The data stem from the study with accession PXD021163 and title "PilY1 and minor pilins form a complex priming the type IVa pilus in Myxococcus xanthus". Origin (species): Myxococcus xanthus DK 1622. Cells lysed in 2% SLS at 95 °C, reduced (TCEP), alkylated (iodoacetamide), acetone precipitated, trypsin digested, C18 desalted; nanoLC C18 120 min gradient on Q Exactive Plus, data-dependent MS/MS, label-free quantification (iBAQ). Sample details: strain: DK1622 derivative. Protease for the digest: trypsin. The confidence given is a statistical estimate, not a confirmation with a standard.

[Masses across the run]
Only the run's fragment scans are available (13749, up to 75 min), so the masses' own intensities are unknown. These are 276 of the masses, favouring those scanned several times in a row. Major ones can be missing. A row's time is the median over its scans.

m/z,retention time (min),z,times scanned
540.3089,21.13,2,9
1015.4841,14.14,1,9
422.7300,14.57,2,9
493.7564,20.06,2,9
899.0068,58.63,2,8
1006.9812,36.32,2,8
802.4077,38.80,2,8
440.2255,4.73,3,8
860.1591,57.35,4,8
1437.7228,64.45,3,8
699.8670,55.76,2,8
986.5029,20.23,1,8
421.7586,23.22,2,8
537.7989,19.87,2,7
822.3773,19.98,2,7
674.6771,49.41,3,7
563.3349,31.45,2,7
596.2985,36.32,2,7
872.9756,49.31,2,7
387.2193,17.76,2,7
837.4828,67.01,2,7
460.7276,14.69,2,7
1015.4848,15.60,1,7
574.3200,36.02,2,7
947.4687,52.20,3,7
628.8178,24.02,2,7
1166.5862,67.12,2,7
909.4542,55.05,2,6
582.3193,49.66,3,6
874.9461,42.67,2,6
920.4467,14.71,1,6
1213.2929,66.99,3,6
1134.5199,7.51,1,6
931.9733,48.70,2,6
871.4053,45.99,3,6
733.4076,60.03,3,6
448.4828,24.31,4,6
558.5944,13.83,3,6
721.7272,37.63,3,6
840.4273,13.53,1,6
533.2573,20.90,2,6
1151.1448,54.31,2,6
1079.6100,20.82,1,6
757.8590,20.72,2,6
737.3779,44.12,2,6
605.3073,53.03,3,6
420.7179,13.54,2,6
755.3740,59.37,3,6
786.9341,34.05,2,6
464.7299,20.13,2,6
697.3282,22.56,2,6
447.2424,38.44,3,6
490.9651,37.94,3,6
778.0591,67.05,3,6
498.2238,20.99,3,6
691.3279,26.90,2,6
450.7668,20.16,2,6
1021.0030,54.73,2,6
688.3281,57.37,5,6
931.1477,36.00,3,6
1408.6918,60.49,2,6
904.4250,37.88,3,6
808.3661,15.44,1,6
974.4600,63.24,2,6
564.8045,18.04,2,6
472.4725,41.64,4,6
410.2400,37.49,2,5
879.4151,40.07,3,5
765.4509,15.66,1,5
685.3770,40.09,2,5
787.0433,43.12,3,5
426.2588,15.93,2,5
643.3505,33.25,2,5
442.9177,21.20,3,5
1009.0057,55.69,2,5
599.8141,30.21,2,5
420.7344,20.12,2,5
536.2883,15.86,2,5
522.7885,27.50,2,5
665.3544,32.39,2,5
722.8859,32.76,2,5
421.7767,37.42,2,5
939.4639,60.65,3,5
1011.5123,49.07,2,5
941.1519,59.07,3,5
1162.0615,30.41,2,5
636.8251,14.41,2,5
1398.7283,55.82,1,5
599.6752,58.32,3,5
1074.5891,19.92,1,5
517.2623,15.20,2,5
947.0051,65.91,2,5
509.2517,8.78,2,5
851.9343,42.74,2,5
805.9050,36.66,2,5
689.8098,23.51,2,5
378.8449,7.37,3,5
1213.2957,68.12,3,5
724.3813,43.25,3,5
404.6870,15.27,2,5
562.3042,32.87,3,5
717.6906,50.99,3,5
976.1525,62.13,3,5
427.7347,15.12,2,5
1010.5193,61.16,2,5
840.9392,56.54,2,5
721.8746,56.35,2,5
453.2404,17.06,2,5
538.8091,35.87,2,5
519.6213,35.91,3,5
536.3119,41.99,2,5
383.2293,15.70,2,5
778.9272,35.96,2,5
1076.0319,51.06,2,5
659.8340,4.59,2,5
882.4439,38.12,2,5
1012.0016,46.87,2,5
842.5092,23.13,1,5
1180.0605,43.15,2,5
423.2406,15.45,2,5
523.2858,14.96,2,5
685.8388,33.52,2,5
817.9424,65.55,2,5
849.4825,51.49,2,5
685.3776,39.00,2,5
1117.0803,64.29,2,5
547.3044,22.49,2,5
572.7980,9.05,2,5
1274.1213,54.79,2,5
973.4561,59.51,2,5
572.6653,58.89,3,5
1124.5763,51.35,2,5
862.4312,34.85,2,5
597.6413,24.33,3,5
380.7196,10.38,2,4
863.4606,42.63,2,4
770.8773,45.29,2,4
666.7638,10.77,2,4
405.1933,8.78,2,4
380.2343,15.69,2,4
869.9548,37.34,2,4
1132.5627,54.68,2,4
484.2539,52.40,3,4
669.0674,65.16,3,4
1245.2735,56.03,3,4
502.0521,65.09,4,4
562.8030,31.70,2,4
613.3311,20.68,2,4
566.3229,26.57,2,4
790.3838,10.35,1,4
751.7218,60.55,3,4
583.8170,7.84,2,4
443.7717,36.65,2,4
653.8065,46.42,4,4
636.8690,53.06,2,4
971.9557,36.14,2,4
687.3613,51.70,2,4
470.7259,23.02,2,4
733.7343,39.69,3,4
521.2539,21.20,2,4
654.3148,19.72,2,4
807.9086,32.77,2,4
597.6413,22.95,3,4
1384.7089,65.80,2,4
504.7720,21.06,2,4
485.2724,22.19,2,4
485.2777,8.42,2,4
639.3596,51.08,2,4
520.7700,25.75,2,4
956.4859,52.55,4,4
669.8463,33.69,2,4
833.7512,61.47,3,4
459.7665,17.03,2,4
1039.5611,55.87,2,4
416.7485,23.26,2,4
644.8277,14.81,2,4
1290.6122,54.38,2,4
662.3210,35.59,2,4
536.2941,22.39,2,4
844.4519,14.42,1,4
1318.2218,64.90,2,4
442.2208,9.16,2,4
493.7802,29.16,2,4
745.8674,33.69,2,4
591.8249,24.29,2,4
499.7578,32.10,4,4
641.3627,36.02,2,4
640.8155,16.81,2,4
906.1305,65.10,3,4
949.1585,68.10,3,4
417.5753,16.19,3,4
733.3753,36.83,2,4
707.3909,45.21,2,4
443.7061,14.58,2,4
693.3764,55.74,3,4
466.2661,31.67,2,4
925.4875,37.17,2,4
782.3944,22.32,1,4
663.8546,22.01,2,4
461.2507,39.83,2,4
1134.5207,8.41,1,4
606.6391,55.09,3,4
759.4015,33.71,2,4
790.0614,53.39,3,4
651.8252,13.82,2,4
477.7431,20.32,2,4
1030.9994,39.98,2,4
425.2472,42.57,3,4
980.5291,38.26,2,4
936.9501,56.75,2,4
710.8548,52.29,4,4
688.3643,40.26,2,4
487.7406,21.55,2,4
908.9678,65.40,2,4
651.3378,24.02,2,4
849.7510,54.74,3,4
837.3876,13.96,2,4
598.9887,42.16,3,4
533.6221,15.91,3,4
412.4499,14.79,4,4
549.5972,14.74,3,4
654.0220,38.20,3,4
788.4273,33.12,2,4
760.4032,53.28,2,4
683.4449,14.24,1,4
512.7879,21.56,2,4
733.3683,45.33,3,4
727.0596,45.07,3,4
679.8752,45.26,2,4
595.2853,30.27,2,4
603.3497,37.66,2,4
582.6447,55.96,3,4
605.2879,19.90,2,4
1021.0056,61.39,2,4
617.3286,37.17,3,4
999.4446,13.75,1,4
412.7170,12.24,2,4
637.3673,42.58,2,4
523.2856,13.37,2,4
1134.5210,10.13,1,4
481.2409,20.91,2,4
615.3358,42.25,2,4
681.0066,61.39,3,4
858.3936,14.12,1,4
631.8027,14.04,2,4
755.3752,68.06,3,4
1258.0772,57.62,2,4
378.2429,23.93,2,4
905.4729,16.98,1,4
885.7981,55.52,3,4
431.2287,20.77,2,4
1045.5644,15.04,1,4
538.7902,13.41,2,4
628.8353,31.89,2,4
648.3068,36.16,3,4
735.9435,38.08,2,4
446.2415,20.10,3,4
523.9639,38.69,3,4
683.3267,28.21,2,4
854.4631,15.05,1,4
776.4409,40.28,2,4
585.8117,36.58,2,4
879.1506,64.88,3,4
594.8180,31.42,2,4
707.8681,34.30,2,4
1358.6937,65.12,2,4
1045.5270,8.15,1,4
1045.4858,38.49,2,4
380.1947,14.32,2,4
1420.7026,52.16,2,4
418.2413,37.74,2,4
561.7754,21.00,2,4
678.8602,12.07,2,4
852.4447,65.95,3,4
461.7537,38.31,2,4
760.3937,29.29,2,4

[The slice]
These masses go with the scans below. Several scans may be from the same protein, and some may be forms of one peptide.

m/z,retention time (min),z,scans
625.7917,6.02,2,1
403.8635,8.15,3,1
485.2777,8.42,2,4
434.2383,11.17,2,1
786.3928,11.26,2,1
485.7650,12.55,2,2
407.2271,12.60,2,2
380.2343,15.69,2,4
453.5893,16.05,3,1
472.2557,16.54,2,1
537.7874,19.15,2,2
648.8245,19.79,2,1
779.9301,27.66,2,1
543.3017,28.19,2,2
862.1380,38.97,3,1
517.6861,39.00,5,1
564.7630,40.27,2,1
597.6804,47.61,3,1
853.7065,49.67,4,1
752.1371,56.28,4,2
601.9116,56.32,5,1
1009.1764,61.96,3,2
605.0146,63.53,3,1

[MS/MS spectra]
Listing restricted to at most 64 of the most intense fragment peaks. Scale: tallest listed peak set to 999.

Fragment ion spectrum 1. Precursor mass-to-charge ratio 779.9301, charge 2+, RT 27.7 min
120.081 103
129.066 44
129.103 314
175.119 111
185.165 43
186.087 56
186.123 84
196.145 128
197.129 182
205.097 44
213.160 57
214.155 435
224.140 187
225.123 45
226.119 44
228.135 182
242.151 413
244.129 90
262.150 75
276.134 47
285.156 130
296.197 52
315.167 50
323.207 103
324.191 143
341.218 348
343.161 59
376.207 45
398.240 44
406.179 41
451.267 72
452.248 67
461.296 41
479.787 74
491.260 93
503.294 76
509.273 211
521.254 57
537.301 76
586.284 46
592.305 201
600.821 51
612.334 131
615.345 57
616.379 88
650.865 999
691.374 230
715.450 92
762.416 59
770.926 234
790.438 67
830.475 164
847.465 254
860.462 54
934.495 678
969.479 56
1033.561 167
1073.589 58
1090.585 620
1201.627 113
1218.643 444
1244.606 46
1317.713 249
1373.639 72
Peak annotations: y1 = 175.119 | LV-CO internal = 185.165 | QG internal = 186.087 | LV internal = 213.160 | a2 = 214.155 | b2-H2O = 224.140 | b2-NH3 = 225.123 | GVS-H2O internal = 226.119 | VQ internal = 228.135 | b2 = 242.151 | GVS internal = 244.129 | y2 = 262.150 | VQG internal = 285.156 | b3-H2O = 323.207 | b3-NH3 = 324.191 | b3 = 341.218 | LVQG internal = 398.240 | b4-H2O = 451.267 | b4-NH3 = 452.248 | y4 = 491.260 | b5-NH3 = 509.273 | y5 = 592.305 | y12-H2O^2 = 600.821 | y6 = 691.374 | precursor-H2O^2 = 770.926 | y7 = 790.438 | y8 = 847.465 | y9 = 934.495 | y10 = 1033.561 | y11 = 1090.585 | y12-NH3 = 1201.627 | y12 = 1218.643 | y13 = 1317.713
Candidates, best first:
* QLVQGVSGVVTTQSR (0.99)
From: Methyl-accepting chemotaxis protein (MXAN_6962, Q1CWZ6)

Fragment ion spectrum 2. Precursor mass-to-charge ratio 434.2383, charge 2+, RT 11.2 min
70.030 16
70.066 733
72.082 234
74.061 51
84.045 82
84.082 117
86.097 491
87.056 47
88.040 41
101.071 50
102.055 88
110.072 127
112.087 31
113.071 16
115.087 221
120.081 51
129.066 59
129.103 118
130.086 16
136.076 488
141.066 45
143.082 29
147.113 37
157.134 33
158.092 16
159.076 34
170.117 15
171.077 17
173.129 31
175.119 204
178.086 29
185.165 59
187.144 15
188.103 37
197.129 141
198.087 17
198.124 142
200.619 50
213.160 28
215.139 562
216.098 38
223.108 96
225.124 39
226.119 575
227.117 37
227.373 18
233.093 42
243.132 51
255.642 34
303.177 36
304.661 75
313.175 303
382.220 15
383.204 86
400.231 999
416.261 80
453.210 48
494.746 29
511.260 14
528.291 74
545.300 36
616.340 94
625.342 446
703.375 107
Peak annotations: immonium P = 70.066 | immonium E-H2O = 84.045 | immonium L/I = 86.097 | immonium Q = 101.071 | a1 = 102.055 | immonium R-NH3 = 112.087 | GA internal = 129.066 | y1-NH3 = 158.092 | y1 = 175.119 | PQ-CO internal = 198.124 | y4^2 = 200.619 | a2 = 215.139 | b2-H2O = 225.124 | PQ internal = 226.119 | b2 = 243.132 | y3 = 303.177 | y6-NH3^2 = 304.661 | y6^2 = 313.175 | y4-H2O = 382.220 | y4-NH3 = 383.204 | y4 = 400.231 | y5-NH3 = 511.260 | y5 = 528.291 | y6 = 625.342
Candidates, best first:
* ELPQPGAR (0.99)
From: BatE protein (MXAN_5659, Q1D0M6)

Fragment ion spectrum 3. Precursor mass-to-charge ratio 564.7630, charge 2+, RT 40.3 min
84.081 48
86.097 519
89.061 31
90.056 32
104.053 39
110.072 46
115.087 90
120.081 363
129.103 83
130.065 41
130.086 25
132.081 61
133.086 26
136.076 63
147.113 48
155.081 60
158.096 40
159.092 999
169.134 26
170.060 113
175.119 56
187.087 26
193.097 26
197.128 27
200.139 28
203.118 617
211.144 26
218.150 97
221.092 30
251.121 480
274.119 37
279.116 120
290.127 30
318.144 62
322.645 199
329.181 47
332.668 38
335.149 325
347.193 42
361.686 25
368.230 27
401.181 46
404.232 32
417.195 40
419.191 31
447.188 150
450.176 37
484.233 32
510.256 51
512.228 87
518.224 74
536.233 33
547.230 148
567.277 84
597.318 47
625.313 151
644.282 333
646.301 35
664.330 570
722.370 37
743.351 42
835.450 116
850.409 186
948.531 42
Peak annotations: immonium K-NH3 = 84.081 | immonium M = 104.053 | immonium F = 120.081 | y1-H2O = 129.103 | y1-NH3 = 130.086 | immonium Y = 136.076 | y1 = 147.113 | PG internal = 155.081 | immonium W = 159.092 | GY-CO internal = 193.097 | y2-H2O = 200.139 | y2 = 218.150 | GY internal = 221.092 | a2 = 251.121 | b2 = 279.116 | PGY internal = 318.144 | y3-H2O = 329.181 | y6^2 = 332.668 | y3 = 347.193 | y7-NH3^2 = 417.195 | b3-H2O = 447.188 | y4 = 510.256 | PGYEA internal = 518.224 | y5 = 567.277 | y6 = 664.330 | y7 = 850.409
Candidates, best first:
* FMWPGYEAK (0.99)
From: Type II secretion system protein F domain protein (MXAN_4650, Q1D3F7)

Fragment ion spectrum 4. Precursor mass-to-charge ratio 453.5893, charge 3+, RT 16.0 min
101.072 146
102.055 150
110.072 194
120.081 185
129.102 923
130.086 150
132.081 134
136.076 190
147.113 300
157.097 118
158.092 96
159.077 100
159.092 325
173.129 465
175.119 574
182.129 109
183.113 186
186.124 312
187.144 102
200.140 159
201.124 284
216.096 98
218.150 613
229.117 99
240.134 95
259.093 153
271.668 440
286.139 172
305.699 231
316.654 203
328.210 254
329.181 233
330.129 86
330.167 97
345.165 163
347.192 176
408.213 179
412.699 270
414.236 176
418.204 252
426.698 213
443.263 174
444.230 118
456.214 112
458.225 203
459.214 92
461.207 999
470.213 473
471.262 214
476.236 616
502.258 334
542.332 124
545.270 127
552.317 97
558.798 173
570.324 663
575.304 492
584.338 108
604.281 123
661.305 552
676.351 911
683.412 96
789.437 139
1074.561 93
Peak annotations: immonium E = 102.055 | a2 = 129.102 | y1-NH3 = 130.086 | y1 = 147.113 | b2 = 157.097 | GK internal = 186.124 | y2-H2O = 200.140 | y2-NH3 = 201.124 | y2 = 218.150 | VE internal = 229.117 | EE internal = 259.093 | EGV internal = 286.139 | y3-H2O = 329.181 | EEA internal = 330.129 | y3-NH3 = 330.167 | y3 = 347.192 | b4 = 414.236 | y4-H2O = 458.225 | y4-NH3 = 459.214 | y4 = 476.236 | a6 = 542.332 | b6-H2O = 552.317 | b6 = 570.324 | y5 = 575.304 | y6 = 676.351 | b7 = 683.412 | y7 = 789.437 | y10 = 1074.561
Candidates, best first:
* VGKEGVITVEEAK (0.99)
From: Chaperonin GroEL 2 (groEL2, Q1D2S1) (or a close relative)

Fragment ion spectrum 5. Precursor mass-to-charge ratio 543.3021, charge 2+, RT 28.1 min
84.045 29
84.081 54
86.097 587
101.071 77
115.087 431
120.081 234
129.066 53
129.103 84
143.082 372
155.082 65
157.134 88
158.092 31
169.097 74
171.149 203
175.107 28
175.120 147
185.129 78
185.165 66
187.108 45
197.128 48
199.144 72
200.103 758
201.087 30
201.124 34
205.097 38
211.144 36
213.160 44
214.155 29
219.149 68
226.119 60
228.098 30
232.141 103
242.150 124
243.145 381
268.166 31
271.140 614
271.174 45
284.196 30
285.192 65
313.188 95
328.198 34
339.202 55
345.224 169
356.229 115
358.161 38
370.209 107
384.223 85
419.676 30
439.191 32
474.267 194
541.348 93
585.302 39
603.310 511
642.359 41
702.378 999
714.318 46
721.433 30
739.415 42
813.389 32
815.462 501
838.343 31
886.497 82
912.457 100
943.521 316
Peak annotations: immonium E-H2O = 84.045 | immonium L/I = 86.097 | AG-CO internal = 101.071 | a2 = 115.087 | AG internal = 129.066 | b2 = 143.082 | AI-CO internal = 157.134 | y1-NH3 = 158.092 | y1 = 175.120 | AI internal = 185.129 | IV-CO internal = 185.165 | b3 = 200.103 | IV internal = 213.160 | y2 = 232.141 | GAI internal = 242.150 | a4 = 243.145 | b4 = 271.140 | AIV internal = 284.196 | AGAI internal = 313.188 | y3-NH3 = 328.198 | y3 = 345.224 | a5 = 356.229 | VEE internal = 358.161 | b5 = 384.223 | y4 = 474.267 | y5-H2O = 585.302 | y5 = 603.310 | y6 = 702.378 | y7 = 815.462 | y8 = 886.497 | y9 = 943.521
Candidates, best first:
* AAGAIVEEIGR (0.99)
From: Putative K(+)-stimulated pyrophosphate-energized sodium pump (hppA, Q1DBQ0)

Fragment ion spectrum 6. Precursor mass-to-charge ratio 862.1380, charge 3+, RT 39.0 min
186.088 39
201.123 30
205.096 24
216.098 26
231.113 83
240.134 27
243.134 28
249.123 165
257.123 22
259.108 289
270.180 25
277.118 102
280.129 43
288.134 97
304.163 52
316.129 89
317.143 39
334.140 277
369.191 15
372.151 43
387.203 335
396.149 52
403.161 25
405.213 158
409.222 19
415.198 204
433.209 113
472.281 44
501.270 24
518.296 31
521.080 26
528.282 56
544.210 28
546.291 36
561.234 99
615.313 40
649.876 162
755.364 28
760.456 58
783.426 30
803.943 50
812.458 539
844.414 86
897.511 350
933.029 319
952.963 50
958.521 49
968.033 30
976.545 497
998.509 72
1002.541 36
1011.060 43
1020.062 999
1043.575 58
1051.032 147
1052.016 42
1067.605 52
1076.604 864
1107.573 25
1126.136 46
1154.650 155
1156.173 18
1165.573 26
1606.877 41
Peak annotations: LS internal = 201.123 | FG internal = 205.096 | a2 = 249.123 | b2-H2O = 259.108 | GVL internal = 270.180 | b2 = 277.118 | FGV internal = 304.163 | b3-H2O = 316.129 | SSAA internal = 317.143 | b3 = 334.140 | a4 = 405.213 | b4-H2O = 415.198 | b4 = 433.209 | a5 = 518.296 | b5-H2O = 528.282 | b5 = 546.291 | b6-H2O = 615.313 | y11^2 = 649.876 | y6 = 760.456 | y14-NH3^2 = 803.943 | y14^2 = 812.458 | b9-H2O = 844.414 | y16^2 = 897.511 | y17^2 = 933.029 | y18-NH3^2 = 968.033 | y18^2 = 976.545 | y19-H2O^2 = 1011.060 | y19^2 = 1020.062 | y9 = 1043.575 | y20-H2O^2 = 1067.605 | y20^2 = 1076.604 | y21^2 = 1126.136 | y22^2 = 1154.650 | y14-NH3 = 1606.877
Candidates, best first:
* EFGVLSSAAVPVEVRPGEHHLVVR (0.90)
From: PEGA domain-containing protein (MXAN_5738, Q1D0E8)

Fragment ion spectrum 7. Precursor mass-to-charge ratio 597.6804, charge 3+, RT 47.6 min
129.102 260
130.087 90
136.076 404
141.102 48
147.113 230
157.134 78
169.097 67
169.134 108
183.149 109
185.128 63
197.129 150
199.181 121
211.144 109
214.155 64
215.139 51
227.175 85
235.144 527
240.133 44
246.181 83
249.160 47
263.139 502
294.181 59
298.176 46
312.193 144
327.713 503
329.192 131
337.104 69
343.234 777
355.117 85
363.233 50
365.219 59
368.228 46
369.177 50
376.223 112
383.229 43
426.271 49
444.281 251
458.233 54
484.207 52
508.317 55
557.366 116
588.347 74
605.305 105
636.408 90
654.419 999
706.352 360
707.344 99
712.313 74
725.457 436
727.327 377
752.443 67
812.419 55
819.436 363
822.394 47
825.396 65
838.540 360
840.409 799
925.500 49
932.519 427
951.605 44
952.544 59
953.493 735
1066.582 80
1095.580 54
Peak annotations: y1-H2O = 129.102 | y1-NH3 = 130.087 | PA-CO internal = 141.102 | y1 = 147.113 | LA-CO internal = 157.134 | PA internal = 169.097 | PV-CO internal = 169.134 | PL-CO internal = 183.149 | LA internal = 185.128 | PV internal = 197.129 | LL-CO internal = 199.181 | PL internal = 211.144 | LT internal = 215.139 | LL internal = 227.175 | b5-H2O^2 = 240.133 | y2 = 246.181 | PLT-H2O internal = 294.181 | TPV internal = 298.176 | PLT internal = 312.193 | y6^2 = 327.713 | y3 = 343.234 | y7^2 = 363.233 | b4 = 368.228 | PAAE internal = 369.177 | APLT internal = 383.229 | y4-H2O = 426.271 | y4 = 444.281 | PAAED internal = 484.207 | PLTPV internal = 508.317 | y5 = 557.366 | y6-H2O = 636.408 | y6 = 654.419 | y7 = 725.457 | b7 = 727.327 | a8 = 812.419 | b8-H2O = 822.394 | y8 = 838.540 | b8 = 840.409 | a9 = 925.500 | b9 = 953.493 | b10 = 1066.582
Candidates, best first:
* KPAAEDDLLLAPLTPVK (0.99)
From: PEGA domain-containing protein (MXAN_5738, Q1D0E8)
Probably co-isolated: VYLLTFEGPR/2 at m/z 597.83, with b2 = 263.139 | y3 = 329.192 | b3 = 376.223 | y4 = 458.233 | y5 = 605.305 | y6 = 706.352 | y7 = 819.436 | y8 = 932.519 | y9 = 1095.580

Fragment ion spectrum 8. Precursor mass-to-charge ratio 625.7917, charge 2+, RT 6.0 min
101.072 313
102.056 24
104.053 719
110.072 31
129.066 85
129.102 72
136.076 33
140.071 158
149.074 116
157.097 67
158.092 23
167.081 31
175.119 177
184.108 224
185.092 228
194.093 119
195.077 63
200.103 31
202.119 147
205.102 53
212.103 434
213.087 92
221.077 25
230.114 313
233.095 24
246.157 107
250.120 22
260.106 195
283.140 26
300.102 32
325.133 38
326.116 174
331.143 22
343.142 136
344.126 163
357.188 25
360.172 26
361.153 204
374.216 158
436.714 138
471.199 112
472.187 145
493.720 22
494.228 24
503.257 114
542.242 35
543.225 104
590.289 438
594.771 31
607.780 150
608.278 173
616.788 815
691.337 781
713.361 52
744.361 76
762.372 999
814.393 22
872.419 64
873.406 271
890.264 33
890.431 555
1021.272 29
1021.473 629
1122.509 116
Peak annotations: a1 = 101.072 | immonium E = 102.056 | immonium M = 104.053 | y1-NH3 = 158.092 | y1 = 175.119 | QA internal = 200.103 | a2 = 202.119 | TM-CO internal = 205.102 | b2-H2O = 212.103 | b2-NH3 = 213.087 | b2 = 230.114 | TM internal = 233.095 | y2 = 246.157 | MQ internal = 260.106 | MQA internal = 331.143 | b3-H2O = 343.142 | b3-NH3 = 344.126 | y3-NH3 = 357.188 | b3 = 361.153 | y3 = 374.216 | y8-H2O^2 = 436.714 | b4-H2O = 471.199 | b4-NH3 = 472.187 | y4 = 503.257 | b5-H2O = 542.242 | b5-NH3 = 543.225 | y5 = 590.289 | precursor-H2O^2 = 616.788 | y6 = 691.337 | y7-H2O = 744.361 | y7 = 762.372 | y8-H2O = 872.419 | y8-NH3 = 873.406 | y8 = 890.431 | y9 = 1021.473
Candidates, best first:
* QTMQATSEQAR (0.99)
From: Methyl-accepting chemotaxis protein (MXAN_6962, Q1CWZ6)

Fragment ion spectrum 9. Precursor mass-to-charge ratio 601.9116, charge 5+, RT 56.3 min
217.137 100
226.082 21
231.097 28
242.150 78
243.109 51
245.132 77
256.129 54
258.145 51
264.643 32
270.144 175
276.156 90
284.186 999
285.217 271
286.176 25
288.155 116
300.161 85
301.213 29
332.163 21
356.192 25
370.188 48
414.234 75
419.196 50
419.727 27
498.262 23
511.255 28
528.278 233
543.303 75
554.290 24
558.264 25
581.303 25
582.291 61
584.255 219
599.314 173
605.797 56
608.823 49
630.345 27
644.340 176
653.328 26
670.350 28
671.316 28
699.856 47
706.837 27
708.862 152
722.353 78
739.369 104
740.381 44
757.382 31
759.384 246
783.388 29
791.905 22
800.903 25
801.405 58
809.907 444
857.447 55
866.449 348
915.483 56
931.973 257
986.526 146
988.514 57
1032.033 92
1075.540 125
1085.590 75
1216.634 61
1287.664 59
Peak annotations: LM-CO internal = 217.137 | TE internal = 231.097 | LQ internal = 242.150 | QN internal = 243.109 | LM internal = 245.132 | y2-H2O = 258.145 | SSL-H2O internal = 270.144 | y2 = 276.156 | b3 = 286.176 | SSL internal = 288.155 | SLM internal = 332.163 | LQN internal = 356.192 | b4 = 414.234 | SSLM internal = 419.196 | b5-NH3 = 511.255 | b5 = 528.278 | y9^2 = 543.303 | b6-H2O = 581.303 | b6-NH3 = 582.291 | b6 = 599.314 | y10^2 = 608.823 | y5 = 630.345 | y11^2 = 644.340 | b7-NH3 = 653.328 | b7 = 670.350 | y12-H2O^2 = 699.856 | y12^2 = 708.862 | b8-H2O = 739.369 | b8 = 757.382 | y13^2 = 759.384 | y14-H2O^2 = 800.903 | y14^2 = 809.907 | y15-H2O^2 = 857.447 | y15^2 = 866.449 | y7 = 915.483 | y16^2 = 931.973 | y8 = 986.526 | y17^2 = 988.514 | y18^2 = 1032.033 | y19^2 = 1075.540 | y9 = 1085.590 | y10 = 1216.634 | y11 = 1287.664
Candidates, best first:
* TALQNAASVSSLMLTTEAMVAERPKEEK (0.99)
From: Chaperonin GroEL 2 (groEL2, Q1D2S1)

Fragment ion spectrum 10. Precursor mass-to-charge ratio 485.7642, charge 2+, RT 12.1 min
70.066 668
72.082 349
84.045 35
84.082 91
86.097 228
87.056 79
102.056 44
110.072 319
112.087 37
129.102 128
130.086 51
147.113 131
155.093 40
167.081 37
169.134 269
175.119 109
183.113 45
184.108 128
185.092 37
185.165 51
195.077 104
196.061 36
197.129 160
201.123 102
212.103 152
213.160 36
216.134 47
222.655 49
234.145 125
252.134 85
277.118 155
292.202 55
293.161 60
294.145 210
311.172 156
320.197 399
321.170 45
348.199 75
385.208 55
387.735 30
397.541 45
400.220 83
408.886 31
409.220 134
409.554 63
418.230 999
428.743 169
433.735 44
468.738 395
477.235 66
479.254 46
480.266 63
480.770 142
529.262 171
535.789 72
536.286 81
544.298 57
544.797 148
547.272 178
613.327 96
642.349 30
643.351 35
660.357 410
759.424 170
Peak annotations: immonium P = 70.066 | immonium V = 72.082 | immonium E-H2O = 84.045 | immonium K-NH3 = 84.082 | immonium L/I = 86.097 | a1 = 87.056 | immonium E = 102.056 | y1-H2O = 129.102 | y1-NH3 = 130.086 | y1 = 147.113 | PS-H2O internal = 167.081 | PV-CO internal = 169.134 | a2 = 184.108 | PS internal = 185.092 | VL-CO internal = 185.165 | b2-NH3 = 195.077 | PV internal = 197.129 | b2 = 212.103 | VL internal = 213.160 | y2-H2O = 216.134 | y2 = 234.145 | b3-H2O = 293.161 | b3-NH3 = 294.145 | b3 = 311.172 | y4-H2O = 400.220 | y4 = 418.230 | y8^2 = 428.743 | y5-H2O = 529.262 | y5 = 547.272 | y6-H2O = 642.349 | y6 = 660.357 | y7 = 759.424
Candidates, best first:
* NPVLEPSSK (0.99)
From: PEGA domain-containing protein (MXAN_5738, Q1D0E8)

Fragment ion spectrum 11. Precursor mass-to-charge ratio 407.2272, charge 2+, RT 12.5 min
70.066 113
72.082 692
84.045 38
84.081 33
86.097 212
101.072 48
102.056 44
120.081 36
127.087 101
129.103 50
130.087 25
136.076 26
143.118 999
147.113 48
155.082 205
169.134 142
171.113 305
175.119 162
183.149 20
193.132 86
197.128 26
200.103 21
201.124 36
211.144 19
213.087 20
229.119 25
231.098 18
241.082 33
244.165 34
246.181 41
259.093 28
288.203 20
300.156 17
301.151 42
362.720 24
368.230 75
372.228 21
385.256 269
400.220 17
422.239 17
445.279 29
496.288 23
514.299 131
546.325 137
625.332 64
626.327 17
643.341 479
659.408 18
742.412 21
Peak annotations: immonium P = 70.066 | immonium V = 72.082 | immonium E-H2O = 84.045 | immonium L/I = 86.097 | immonium E = 102.056 | a2 = 143.118 | b2 = 171.113 | y1 = 175.119 | PL-CO internal = 183.149 | VE-CO internal = 201.124 | PL internal = 211.144 | VE internal = 229.119 | EE-CO internal = 231.098 | EE-H2O internal = 241.082 | EE internal = 259.093 | y2 = 288.203 | b3 = 300.156 | y3-NH3 = 368.230 | y3 = 385.256 | y4-H2O = 496.288 | y4 = 514.299 | y5-H2O = 625.332 | y5 = 643.341 | y6 = 742.412
Candidates, best first:
* AVEEPLR (0.99)
From: Chaperonin GroEL 2 (groEL2, Q1D2S1)

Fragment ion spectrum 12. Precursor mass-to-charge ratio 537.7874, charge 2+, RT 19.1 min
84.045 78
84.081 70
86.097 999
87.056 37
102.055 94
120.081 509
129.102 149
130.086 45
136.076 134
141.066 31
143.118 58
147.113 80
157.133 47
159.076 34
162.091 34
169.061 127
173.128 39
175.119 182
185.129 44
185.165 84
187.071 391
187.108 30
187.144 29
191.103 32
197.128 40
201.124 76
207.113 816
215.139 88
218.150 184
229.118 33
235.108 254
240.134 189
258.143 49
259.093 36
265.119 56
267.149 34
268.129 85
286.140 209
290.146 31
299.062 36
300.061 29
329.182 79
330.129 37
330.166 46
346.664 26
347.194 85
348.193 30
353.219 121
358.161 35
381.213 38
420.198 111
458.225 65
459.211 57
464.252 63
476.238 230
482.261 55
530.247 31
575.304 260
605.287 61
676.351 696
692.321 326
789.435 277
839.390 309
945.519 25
Relative to scan 4, the neutral mass is about 284.19 Da lighter. The peaks in common include scan 4's y1, y2, y3, y4, y5, y6 and y7. Moved by the same mass: that scan's b6 to 286.140 (b3 here).
Peak annotations: immonium E-H2O = 84.045 | immonium K-NH3 = 84.081 | immonium L/I = 86.097 | a1 = 102.055 | y1-H2O = 129.102 | y1-NH3 = 130.086 | y1 = 147.113 | a2 = 159.076 | b2-H2O = 169.061 | b2 = 187.071 | IT-CO internal = 187.144 | IT-H2O internal = 197.128 | y2-NH3 = 201.124 | IT internal = 215.139 | y2 = 218.150 | VE internal = 229.118 | a3 = 258.143 | EE internal = 259.093 | b3-H2O = 268.129 | b3 = 286.140 | y3-H2O = 329.182 | EEA internal = 330.129 | y3-NH3 = 330.166 | y3 = 347.194 | VEE internal = 358.161 | b4-H2O = 381.213 | y4-H2O = 458.225 | y4-NH3 = 459.211 | y4 = 476.238 | b5-H2O = 482.261 | y5 = 575.304 | y6 = 676.351 | y7 = 789.435 | y9 = 945.519
Candidates, best first:
* EGVITVEEAK (0.99)
From: Chaperonin GroEL 2 (groEL2, Q1D2S1) (or a close relative)

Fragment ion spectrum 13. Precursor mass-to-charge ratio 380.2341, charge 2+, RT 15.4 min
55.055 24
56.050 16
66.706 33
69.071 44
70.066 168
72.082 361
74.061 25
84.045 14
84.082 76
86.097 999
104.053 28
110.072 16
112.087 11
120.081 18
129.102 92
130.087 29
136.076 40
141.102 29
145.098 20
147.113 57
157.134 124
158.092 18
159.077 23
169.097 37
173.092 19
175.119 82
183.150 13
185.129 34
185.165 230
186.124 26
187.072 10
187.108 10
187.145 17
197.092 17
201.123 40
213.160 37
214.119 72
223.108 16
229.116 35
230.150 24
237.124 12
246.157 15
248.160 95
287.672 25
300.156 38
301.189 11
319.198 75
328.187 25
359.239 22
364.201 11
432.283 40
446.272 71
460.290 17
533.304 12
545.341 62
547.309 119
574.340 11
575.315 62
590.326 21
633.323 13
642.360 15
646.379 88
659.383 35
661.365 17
Peak annotations: immonium V = 72.082 | immonium T = 74.061 | immonium K-NH3 = 84.082 | immonium L/I = 86.097 | y1-H2O = 129.102 | y1-NH3 = 130.087 | AT-CO internal = 145.098 | y1 = 147.113 | IA-CO internal = 157.134 | AT internal = 173.092 | IA internal = 185.129 | a2 = 185.165 | DI-CO internal = 201.123 | b2 = 213.160 | DI internal = 229.116 | y2-H2O = 230.150 | y2 = 248.160 | DIA internal = 300.156 | y3-H2O = 301.189 | y3 = 319.198 | b3 = 328.187 | y4 = 432.283 | y5 = 547.309 | y6 = 646.379
Candidates, best first:
* IVDIATK (0.99)
From: Putative K(+)-stimulated pyrophosphate-energized sodium pump (hppA, Q1DBQ0)

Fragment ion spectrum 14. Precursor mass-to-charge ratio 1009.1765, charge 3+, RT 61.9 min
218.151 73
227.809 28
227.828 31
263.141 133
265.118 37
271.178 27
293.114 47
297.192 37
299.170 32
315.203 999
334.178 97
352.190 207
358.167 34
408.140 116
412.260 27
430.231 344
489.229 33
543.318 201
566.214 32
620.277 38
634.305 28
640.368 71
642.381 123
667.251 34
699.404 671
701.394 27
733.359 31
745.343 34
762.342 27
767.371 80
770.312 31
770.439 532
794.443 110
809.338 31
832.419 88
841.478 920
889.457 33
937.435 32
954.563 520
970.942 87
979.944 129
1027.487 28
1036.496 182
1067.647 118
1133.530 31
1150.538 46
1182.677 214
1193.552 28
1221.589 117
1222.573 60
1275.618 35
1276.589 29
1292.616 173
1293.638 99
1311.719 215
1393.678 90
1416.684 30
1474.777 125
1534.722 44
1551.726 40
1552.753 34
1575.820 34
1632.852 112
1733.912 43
Peak annotations: y2 = 218.151 | TY internal = 265.118 | YE internal = 293.114 | y3-H2O = 297.192 | AAGV internal = 299.170 | y3 = 315.203 | b7-H2O^2 = 334.178 | YED internal = 408.140 | y4 = 430.231 | y5 = 543.318 | y6 = 642.381 | y7 = 699.404 | b16-H2O^2 = 767.371 | y8 = 770.439 | b8 = 832.419 | y9 = 841.478 | y10 = 954.563 | b19-H2O^2 = 970.942 | b19^2 = 979.944 | b20-H2O^2 = 1027.487 | y11 = 1067.647 | b11-NH3 = 1133.530 | y12 = 1182.677 | b12 = 1221.589 | b13 = 1292.616 | y13 = 1311.719 | b14 = 1393.678 | y14 = 1474.777 | b16-NH3 = 1534.722 | b16 = 1551.726 | y15 = 1575.820 | y16 = 1632.852 | y17 = 1733.912
Candidates, best first:
* VKESSGPFGFNAATGTYEDLLAAGVIDPAK (0.99)
From: Chaperonin GroEL 2 (groEL2, Q1D2S1)

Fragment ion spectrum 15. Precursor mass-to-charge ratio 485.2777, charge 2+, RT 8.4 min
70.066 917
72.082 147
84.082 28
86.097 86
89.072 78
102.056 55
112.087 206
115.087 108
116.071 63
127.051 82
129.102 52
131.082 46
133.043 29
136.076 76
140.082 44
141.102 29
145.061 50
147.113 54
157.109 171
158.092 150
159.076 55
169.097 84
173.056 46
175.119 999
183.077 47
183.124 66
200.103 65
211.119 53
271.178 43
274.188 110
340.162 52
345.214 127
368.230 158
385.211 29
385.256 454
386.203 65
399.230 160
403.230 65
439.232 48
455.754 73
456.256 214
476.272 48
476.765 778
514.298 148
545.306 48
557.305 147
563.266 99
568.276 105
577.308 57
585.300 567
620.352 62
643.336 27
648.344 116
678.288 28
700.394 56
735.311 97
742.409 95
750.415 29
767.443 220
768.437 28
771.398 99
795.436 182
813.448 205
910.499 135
Relative to scan 11, this peptide measures about 156.10 Da heavier. The peaks in common include scan 11's y1, y3, y4, y5 and y6. Shifted by that mass: that scan's b3 to 456.256 (b4 here).
Peak annotations: immonium P = 70.066 | immonium V = 72.082 | immonium L/I = 86.097 | immonium E = 102.056 | immonium R-NH3 = 112.087 | y1-H2O = 157.109 | y1-NH3 = 158.092 | y1 = 175.119 | b2-NH3 = 211.119 | y2-NH3 = 271.178 | y3-NH3 = 368.230 | y3 = 385.256 | b4-NH3 = 439.232 | b4 = 456.256 | precursor-H2O^2 = 476.272 | precursor-NH3^2 = 476.765 | y4 = 514.298 | a5 = 557.305 | b5-NH3 = 568.276 | b5 = 585.300 | y5 = 643.336 | y6 = 742.409 | a7 = 767.443 | b7 = 795.436 | y7 = 813.448
Candidates, best first:
* RAVEEPLR (0.99)
From: Chaperonin GroEL 2 (groEL2, Q1D2S1)

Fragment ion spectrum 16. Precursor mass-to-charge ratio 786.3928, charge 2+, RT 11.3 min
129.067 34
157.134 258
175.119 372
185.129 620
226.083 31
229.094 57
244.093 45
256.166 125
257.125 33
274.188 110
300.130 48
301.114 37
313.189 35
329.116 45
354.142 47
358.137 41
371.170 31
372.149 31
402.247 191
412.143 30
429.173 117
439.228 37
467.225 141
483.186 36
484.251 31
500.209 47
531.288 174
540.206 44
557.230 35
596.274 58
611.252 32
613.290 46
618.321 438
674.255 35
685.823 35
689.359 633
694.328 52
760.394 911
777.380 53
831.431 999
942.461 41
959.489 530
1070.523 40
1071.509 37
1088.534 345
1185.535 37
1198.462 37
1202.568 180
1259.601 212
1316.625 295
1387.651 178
Peak annotations: AG internal = 129.067 | a2 = 157.134 | y1 = 175.119 | b2 = 185.129 | NE-H2O internal = 226.083 | GGN internal = 229.094 | NE internal = 244.093 | b3 = 256.166 | AAGG internal = 257.125 | y2 = 274.188 | AGGN internal = 300.130 | GNE internal = 301.114 | b4 = 313.189 | NEQ-H2O internal = 354.142 | GGNE internal = 358.137 | NEQ internal = 372.149 | y3 = 402.247 | GNEQ internal = 429.173 | b6-NH3 = 467.225 | b6 = 484.251 | y4 = 531.288 | b7-NH3 = 596.274 | b7 = 613.290 | y5 = 618.321 | y14-NH3^2 = 685.823 | y6 = 689.359 | y14^2 = 694.328 | y7 = 760.394 | precursor-H2O^2 = 777.380 | y8 = 831.431 | y9-NH3 = 942.461 | y9 = 959.489 | y10-H2O = 1070.523 | y10-NH3 = 1071.509 | y10 = 1088.534 | y11 = 1202.568 | y12 = 1259.601 | y13 = 1316.625 | y14 = 1387.651
Candidates, best first:
* LAAGGNEQAAASEQVR (0.99)
From: Methyl-accepting chemotaxis protein (MXAN_6962, Q1CWZ6)

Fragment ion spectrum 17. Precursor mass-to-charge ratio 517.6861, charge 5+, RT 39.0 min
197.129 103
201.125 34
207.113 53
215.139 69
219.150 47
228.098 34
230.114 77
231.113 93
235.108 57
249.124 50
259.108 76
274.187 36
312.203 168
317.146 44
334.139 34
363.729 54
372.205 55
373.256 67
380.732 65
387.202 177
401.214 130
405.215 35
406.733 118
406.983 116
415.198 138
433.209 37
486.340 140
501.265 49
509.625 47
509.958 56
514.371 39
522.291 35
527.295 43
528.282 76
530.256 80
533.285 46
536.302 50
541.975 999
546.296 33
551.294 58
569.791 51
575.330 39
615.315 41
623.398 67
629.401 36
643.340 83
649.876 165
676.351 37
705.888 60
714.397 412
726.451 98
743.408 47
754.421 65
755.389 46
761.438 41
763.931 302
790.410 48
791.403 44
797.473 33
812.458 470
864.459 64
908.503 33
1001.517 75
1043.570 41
The same neutral mass as scan 6, in a different charge state and at about the same time. Recurring here: scan 6's b3, b4, b5, y9, y11^2 and y14^2.
Peak annotations: VP internal = 197.129 | LS internal = 201.125 | SAA internal = 230.114 | a2 = 249.124 | b2-H2O = 259.108 | y2 = 274.187 | y5^2 = 312.203 | SSAA internal = 317.146 | b3 = 334.139 | y3 = 373.256 | y6^2 = 380.732 | a4 = 405.215 | b4-H2O = 415.198 | b4 = 433.209 | y4 = 486.340 | y13^3 = 509.625 | y13^3 M+1 = 509.958 | y9^2 = 522.291 | b5-H2O = 528.282 | y14^3 = 541.975 | b5 = 546.296 | b6-H2O = 615.315 | y5 = 623.398 | y11^2 = 649.876 | y12-NH3^2 = 705.888 | y12^2 = 714.397 | y13^2 = 763.931 | y14^2 = 812.458 | y9 = 1043.570
Candidates, best first:
* EFGVLSSAAVPVEVRPGEHHLVVR (0.99)
From: PEGA domain-containing protein (MXAN_5738, Q1D0E8)
Probably co-isolated: RLQELNAPDIIIR/3 at m/z 517.64, with y4 = 514.371 | b4 = 527.295 | y5 = 629.401 | y6 = 726.451 | b6 = 754.421

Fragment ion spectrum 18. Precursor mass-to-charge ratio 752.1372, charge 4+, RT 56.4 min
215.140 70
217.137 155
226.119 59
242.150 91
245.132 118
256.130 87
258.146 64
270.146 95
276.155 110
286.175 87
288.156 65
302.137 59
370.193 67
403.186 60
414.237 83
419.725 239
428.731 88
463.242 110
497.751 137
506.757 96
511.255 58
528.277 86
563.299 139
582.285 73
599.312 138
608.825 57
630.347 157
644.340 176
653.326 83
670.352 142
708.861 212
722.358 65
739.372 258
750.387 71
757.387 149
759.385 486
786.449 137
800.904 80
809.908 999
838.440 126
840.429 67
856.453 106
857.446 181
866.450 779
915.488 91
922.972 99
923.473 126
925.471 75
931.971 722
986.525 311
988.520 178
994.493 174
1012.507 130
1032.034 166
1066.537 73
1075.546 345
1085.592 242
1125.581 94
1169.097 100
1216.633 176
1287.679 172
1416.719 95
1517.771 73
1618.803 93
Same neutral mass as scan 9, in a different charge state and at about the same time. Recurring here: scan 9's y12^2, y13^2, y14^2, y15^2, y16^2, y17^2, y18^2 and y19^2.
Peak annotations: LT internal = 215.140 | LM-CO internal = 217.137 | LQ internal = 242.150 | LM internal = 245.132 | y2-H2O = 258.146 | SSL-H2O internal = 270.146 | y2 = 276.155 | b3 = 286.175 | SSL internal = 288.156 | TEA internal = 302.137 | TTEA internal = 403.186 | b4 = 414.237 | b5-NH3 = 511.255 | b5 = 528.277 | b6-NH3 = 582.285 | b6 = 599.312 | y10^2 = 608.825 | y5 = 630.347 | y11^2 = 644.340 | b7-NH3 = 653.326 | b7 = 670.352 | y12^2 = 708.861 | b8-H2O = 739.372 | y20^3 = 750.387 | b8 = 757.387 | y13^2 = 759.385 | y6 = 786.449 | y14-H2O^2 = 800.904 | y14^2 = 809.908 | b9-H2O = 838.440 | b9 = 856.453 | y15-H2O^2 = 857.446 | y15^2 = 866.450 | y7 = 915.488 | y16-H2O^2 = 922.972 | y16-NH3^2 = 923.473 | b10-H2O = 925.471 | y16^2 = 931.971 | y8 = 986.525 | y17^2 = 988.520 | b11-H2O = 1012.507 | y18^2 = 1032.034 | y19-H2O^2 = 1066.537 | y19^2 = 1075.546 | y9 = 1085.592 | b12-H2O = 1125.581 | y10 = 1216.633 | y11 = 1287.679 | y12 = 1416.719 | y13 = 1517.771 | y14 = 1618.803
Candidates, best first:
* TALQNAASVSSLMLTTEAMVAERPKEEK (0.99)
From: Chaperonin GroEL 2 (groEL2, Q1D2S1)

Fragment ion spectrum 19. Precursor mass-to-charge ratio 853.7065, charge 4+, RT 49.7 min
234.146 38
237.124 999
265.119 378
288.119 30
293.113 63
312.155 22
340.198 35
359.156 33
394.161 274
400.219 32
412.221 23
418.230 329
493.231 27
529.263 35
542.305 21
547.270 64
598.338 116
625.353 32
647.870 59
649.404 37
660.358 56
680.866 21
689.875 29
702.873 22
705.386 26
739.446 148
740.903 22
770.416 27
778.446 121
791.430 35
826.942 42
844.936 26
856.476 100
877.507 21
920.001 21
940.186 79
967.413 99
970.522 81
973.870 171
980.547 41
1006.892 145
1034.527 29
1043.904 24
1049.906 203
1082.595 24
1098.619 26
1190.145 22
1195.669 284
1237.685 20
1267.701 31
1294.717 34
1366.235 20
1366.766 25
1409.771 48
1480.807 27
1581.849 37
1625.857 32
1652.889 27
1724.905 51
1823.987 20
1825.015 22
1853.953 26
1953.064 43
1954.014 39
Relative to scan 10, the neutral mass is about 2441.28 Da heavier. The peaks in common include that scan's y2, y4, y5 and y6.
Peak annotations: y2 = 234.146 | a2 = 237.124 | b2 = 265.119 | TAD internal = 288.119 | YE internal = 293.113 | DVP internal = 312.155 | PKN internal = 340.198 | ATAD internal = 359.156 | b3 = 394.161 | y4-H2O = 400.219 | y4 = 418.230 | b4 = 493.231 | y5-H2O = 529.263 | y5 = 547.270 | y11^2 = 598.338 | y12^2 = 647.870 | PKNPVL internal = 649.404 | y6 = 660.358 | y13^2 = 705.386 | y14^2 = 740.903 | y15^2 = 791.430 | y16^2 = 826.942 | y8 = 856.476 | y18^2 = 920.001 | y27^3 = 940.186 | y9 = 970.522 | y28^3 = 973.870 | y29^3 = 1006.892 | b9 = 1034.527 | y30^3 = 1049.906 | y10 = 1098.619 | y11 = 1195.669 | y24^2 = 1267.701 | y13 = 1409.771 | y14 = 1480.807 | y15 = 1581.849 | y16 = 1652.889
Candidates, best first:
* TYEVTGNLRPLLDTSVATADVPKNPVLEPSSK (0.99)
From: PEGA domain-containing protein (MXAN_5738, Q1D0E8)

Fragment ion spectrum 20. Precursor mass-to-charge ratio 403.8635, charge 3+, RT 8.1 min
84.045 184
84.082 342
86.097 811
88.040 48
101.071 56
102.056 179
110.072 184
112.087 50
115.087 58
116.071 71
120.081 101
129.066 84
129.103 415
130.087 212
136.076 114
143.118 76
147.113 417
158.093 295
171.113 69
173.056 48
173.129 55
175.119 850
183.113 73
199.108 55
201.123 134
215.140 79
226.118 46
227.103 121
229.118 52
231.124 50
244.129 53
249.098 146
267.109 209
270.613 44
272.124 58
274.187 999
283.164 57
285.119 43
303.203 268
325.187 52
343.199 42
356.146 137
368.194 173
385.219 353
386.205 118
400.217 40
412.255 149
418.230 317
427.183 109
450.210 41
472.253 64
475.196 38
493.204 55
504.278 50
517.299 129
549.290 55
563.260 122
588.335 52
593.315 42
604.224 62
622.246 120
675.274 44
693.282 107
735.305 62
Peak annotations: immonium E-H2O = 84.045 | immonium K-NH3 = 84.082 | immonium D = 88.040 | a1 = 102.056 | immonium H = 110.072 | y1-H2O = 129.103 | y1-NH3 = 130.087 | y1 = 147.113 | b2-H2O = 249.098 | b2 = 267.109 | VDG internal = 272.124 | y3 = 303.203 | PEE internal = 356.146 | y4-H2O = 400.217 | y4 = 418.230 | PEEA internal = 427.183 | b4-H2O = 475.196 | b4 = 493.204 | y5 = 517.299 | y6 = 588.335 | b5 = 622.246 | b6-H2O = 675.274 | b6 = 693.282
Candidates, best first:
* EHPEEAVDGVK (0.99)
From: Proton/peptide symporter family protein (MXAN_2608, Q1D946)

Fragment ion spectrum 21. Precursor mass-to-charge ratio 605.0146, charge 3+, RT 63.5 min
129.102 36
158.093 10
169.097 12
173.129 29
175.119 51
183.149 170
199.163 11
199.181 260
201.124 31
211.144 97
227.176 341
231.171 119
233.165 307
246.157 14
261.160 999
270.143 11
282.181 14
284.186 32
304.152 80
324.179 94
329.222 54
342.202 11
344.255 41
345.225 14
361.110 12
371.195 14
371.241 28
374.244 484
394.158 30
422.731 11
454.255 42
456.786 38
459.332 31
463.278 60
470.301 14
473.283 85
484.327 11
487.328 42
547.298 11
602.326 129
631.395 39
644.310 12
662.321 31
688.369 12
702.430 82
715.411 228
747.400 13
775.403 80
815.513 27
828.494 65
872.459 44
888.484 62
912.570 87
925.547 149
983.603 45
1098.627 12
Peak annotations: y1-NH3 = 158.093 | a2 = 173.129 | y1 = 175.119 | b2 = 201.124 | y2 = 246.157 | b3-H2O = 270.143 | DLL internal = 342.202 | y3 = 345.225 | LEQ internal = 371.195 | y8^2 = 463.278 | KDLL internal = 470.301 | y4 = 473.283 | y5 = 602.326 | b6-H2O = 644.310 | b6 = 662.321 | y6 = 715.411 | b7 = 775.403 | y7 = 828.494 | b8 = 888.484 | y8 = 925.547 | b10 = 1098.627
Candidates, best first:
* ISSMKDLLPILEQVAR (0.99)
From: Chaperonin GroEL 2 (groEL2, Q1D2S1)

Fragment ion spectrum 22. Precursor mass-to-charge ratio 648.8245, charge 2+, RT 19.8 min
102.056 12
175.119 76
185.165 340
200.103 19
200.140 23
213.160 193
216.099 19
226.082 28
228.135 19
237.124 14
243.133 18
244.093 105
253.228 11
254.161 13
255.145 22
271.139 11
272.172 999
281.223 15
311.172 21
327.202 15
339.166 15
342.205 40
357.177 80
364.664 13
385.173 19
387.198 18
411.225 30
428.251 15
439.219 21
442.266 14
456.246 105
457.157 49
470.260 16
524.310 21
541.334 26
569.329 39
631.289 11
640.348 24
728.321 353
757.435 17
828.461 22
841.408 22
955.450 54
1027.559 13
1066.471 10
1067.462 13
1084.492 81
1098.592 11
Peak annotations: immonium E = 102.056 | y1 = 175.119 | a2 = 185.165 | NI-CO internal = 200.140 | b2 = 213.160 | EN-CO internal = 216.099 | EN-H2O internal = 226.082 | NI internal = 228.135 | IE internal = 243.133 | EN internal = 244.093 | y2-H2O = 254.161 | y2-NH3 = 255.145 | y2 = 272.172 | IEN-H2O internal = 339.166 | b3 = 342.205 | IEN internal = 357.177 | y6^2 = 364.664 | y3 = 387.198 | a4 = 428.251 | b4-NH3 = 439.219 | b4 = 456.246 | PEDD internal = 457.157 | IENI internal = 470.260 | a5 = 541.334 | b5 = 569.329 | y6 = 728.321 | y7 = 841.408 | y8 = 955.450 | y9-H2O = 1066.471 | y9-NH3 = 1067.462 | y9 = 1084.492
Candidates, best first:
* VIENIPEDDPR (0.99)
From: Putative K(+)-stimulated pyrophosphate-energized sodium pump (hppA, Q1DBQ0)

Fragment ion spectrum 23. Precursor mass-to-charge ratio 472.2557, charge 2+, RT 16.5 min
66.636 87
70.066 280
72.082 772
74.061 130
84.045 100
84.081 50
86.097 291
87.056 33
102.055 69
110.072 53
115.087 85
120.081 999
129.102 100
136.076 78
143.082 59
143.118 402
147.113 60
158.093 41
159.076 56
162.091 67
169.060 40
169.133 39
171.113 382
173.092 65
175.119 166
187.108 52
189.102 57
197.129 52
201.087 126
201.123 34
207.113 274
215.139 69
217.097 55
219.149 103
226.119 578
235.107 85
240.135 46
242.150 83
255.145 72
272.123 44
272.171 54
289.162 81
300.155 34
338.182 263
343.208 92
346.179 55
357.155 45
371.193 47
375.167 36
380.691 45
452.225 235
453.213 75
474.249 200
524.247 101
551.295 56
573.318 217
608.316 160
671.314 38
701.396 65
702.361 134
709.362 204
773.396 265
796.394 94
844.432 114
Peak annotations: immonium P = 70.066 | immonium V = 72.082 | immonium E-H2O = 84.045 | immonium E = 102.055 | a2 = 143.118 | y1-NH3 = 158.093 | b2 = 171.113 | y1 = 175.119 | b3 = 242.150 | y2-NH3 = 255.145 | AAE internal = 272.123 | y2 = 272.171 | AEV internal = 300.155 | y3 = 343.208 | b4 = 371.193 | y4 = 474.249 | y5 = 573.318 | y6 = 702.361 | y7 = 773.396 | y8 = 844.432
Candidates, best first:
* VAAEVMAPR (0.99)
From: Glycerol-3-phosphate dehydrogenase (glpD, Q1CVY1)
Probably co-isolated: FSTGVYGGR/2 at m/z 472.23, with b2 = 235.107 | y3 = 289.162 | y4 = 452.225 | y5 = 551.295 | y6 = 608.316 | y7 = 709.362 | y8 = 796.394

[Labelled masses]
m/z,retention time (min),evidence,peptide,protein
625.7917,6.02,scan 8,QTMQATSEQAR,Methyl-accepting chemotaxis protein (Q1CWZ6)
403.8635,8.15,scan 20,EHPEEAVDGVK,Proton/peptide symporter family protein (Q1D946)
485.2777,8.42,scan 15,RAVEEPLR,groEL2
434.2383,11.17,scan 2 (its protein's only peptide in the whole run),ELPQPGAR,BatE protein (Q1D0M6) (rests on one peptide)
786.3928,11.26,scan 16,LAAGGNEQAAASEQVR,Methyl-accepting chemotaxis protein (Q1CWZ6)
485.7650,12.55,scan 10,NPVLEPSSK,PEGA domain-containing protein (Q1D0E8)
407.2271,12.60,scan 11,AVEEPLR,groEL2
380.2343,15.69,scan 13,IVDIATK,hppA
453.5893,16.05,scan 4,VGKEGVITVEEAK,groEL2 (or a close relative)
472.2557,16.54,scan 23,VAAEVMAPR,glpD
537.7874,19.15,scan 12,EGVITVEEAK,groEL2 (or a close relative)
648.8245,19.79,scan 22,VIENIPEDDPR,hppA
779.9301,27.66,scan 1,QLVQGVSGVVTTQSR,Methyl-accepting chemotaxis protein (Q1CWZ6)
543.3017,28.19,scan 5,AAGAIVEEIGR,hppA
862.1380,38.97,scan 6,EFGVLSSAAVPVEVRPGEHHLVVR,PEGA domain-containing protein (Q1D0E8)
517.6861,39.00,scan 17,EFGVLSSAAVPVEVRPGEHHLVVR,PEGA domain-containing protein (Q1D0E8)
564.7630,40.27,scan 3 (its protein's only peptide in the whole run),FMWPGYEAK,Type II secretion system protein F domain protein (Q1D3F7) (rests on one peptide)
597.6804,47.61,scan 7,KPAAEDDLLLAPLTPVK,PEGA domain-containing protein (Q1D0E8)
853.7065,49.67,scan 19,TYEVTGNLRPLLDTSVATADVPKNPVLEPSSK,PEGA domain-containing protein (Q1D0E8)
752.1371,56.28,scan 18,TALQNAASVSSLMLTTEAMVAERPKEEK,groEL2
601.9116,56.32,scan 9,TALQNAASVSSLMLTTEAMVAERPKEEK,groEL2
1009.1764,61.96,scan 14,VKESSGPFGFNAATGTYEDLLAAGVIDPAK,groEL2
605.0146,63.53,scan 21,ISSMKDLLPILEQVAR,groEL2

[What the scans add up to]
- Scans 1, 8 and 16: 3 peptides of Methyl-accepting chemotaxis protein (MXAN_6962, Q1CWZ6). These scans cover residues 14-29, 531-541 and 583-597 of its 821 residues.
- Scans 4, 9, 11, 12, 14, 15, 18 and 21: 7 peptides of Chaperonin GroEL 2 (groEL2, Q1D2S1). These scans cover residues 168-180, 226-241, 443-450, 467-496 and 500-527 of its 549 residues. 2 of the peptides could also come from a close relative.
- Scans 5, 13 and 22: 3 peptides of Putative K(+)-stimulated pyrophosphate-energized sodium pump (hppA, Q1DBQ0). These scans cover residues 200-210, 538-548 and 568-574 of its 692 residues.
- Scans 6, 7, 10, 17 and 19: 4 peptides of PEGA domain-containing protein (MXAN_5738, Q1D0E8). These scans cover residues 65-81, 103-126 and 214-245 of its 345 residues.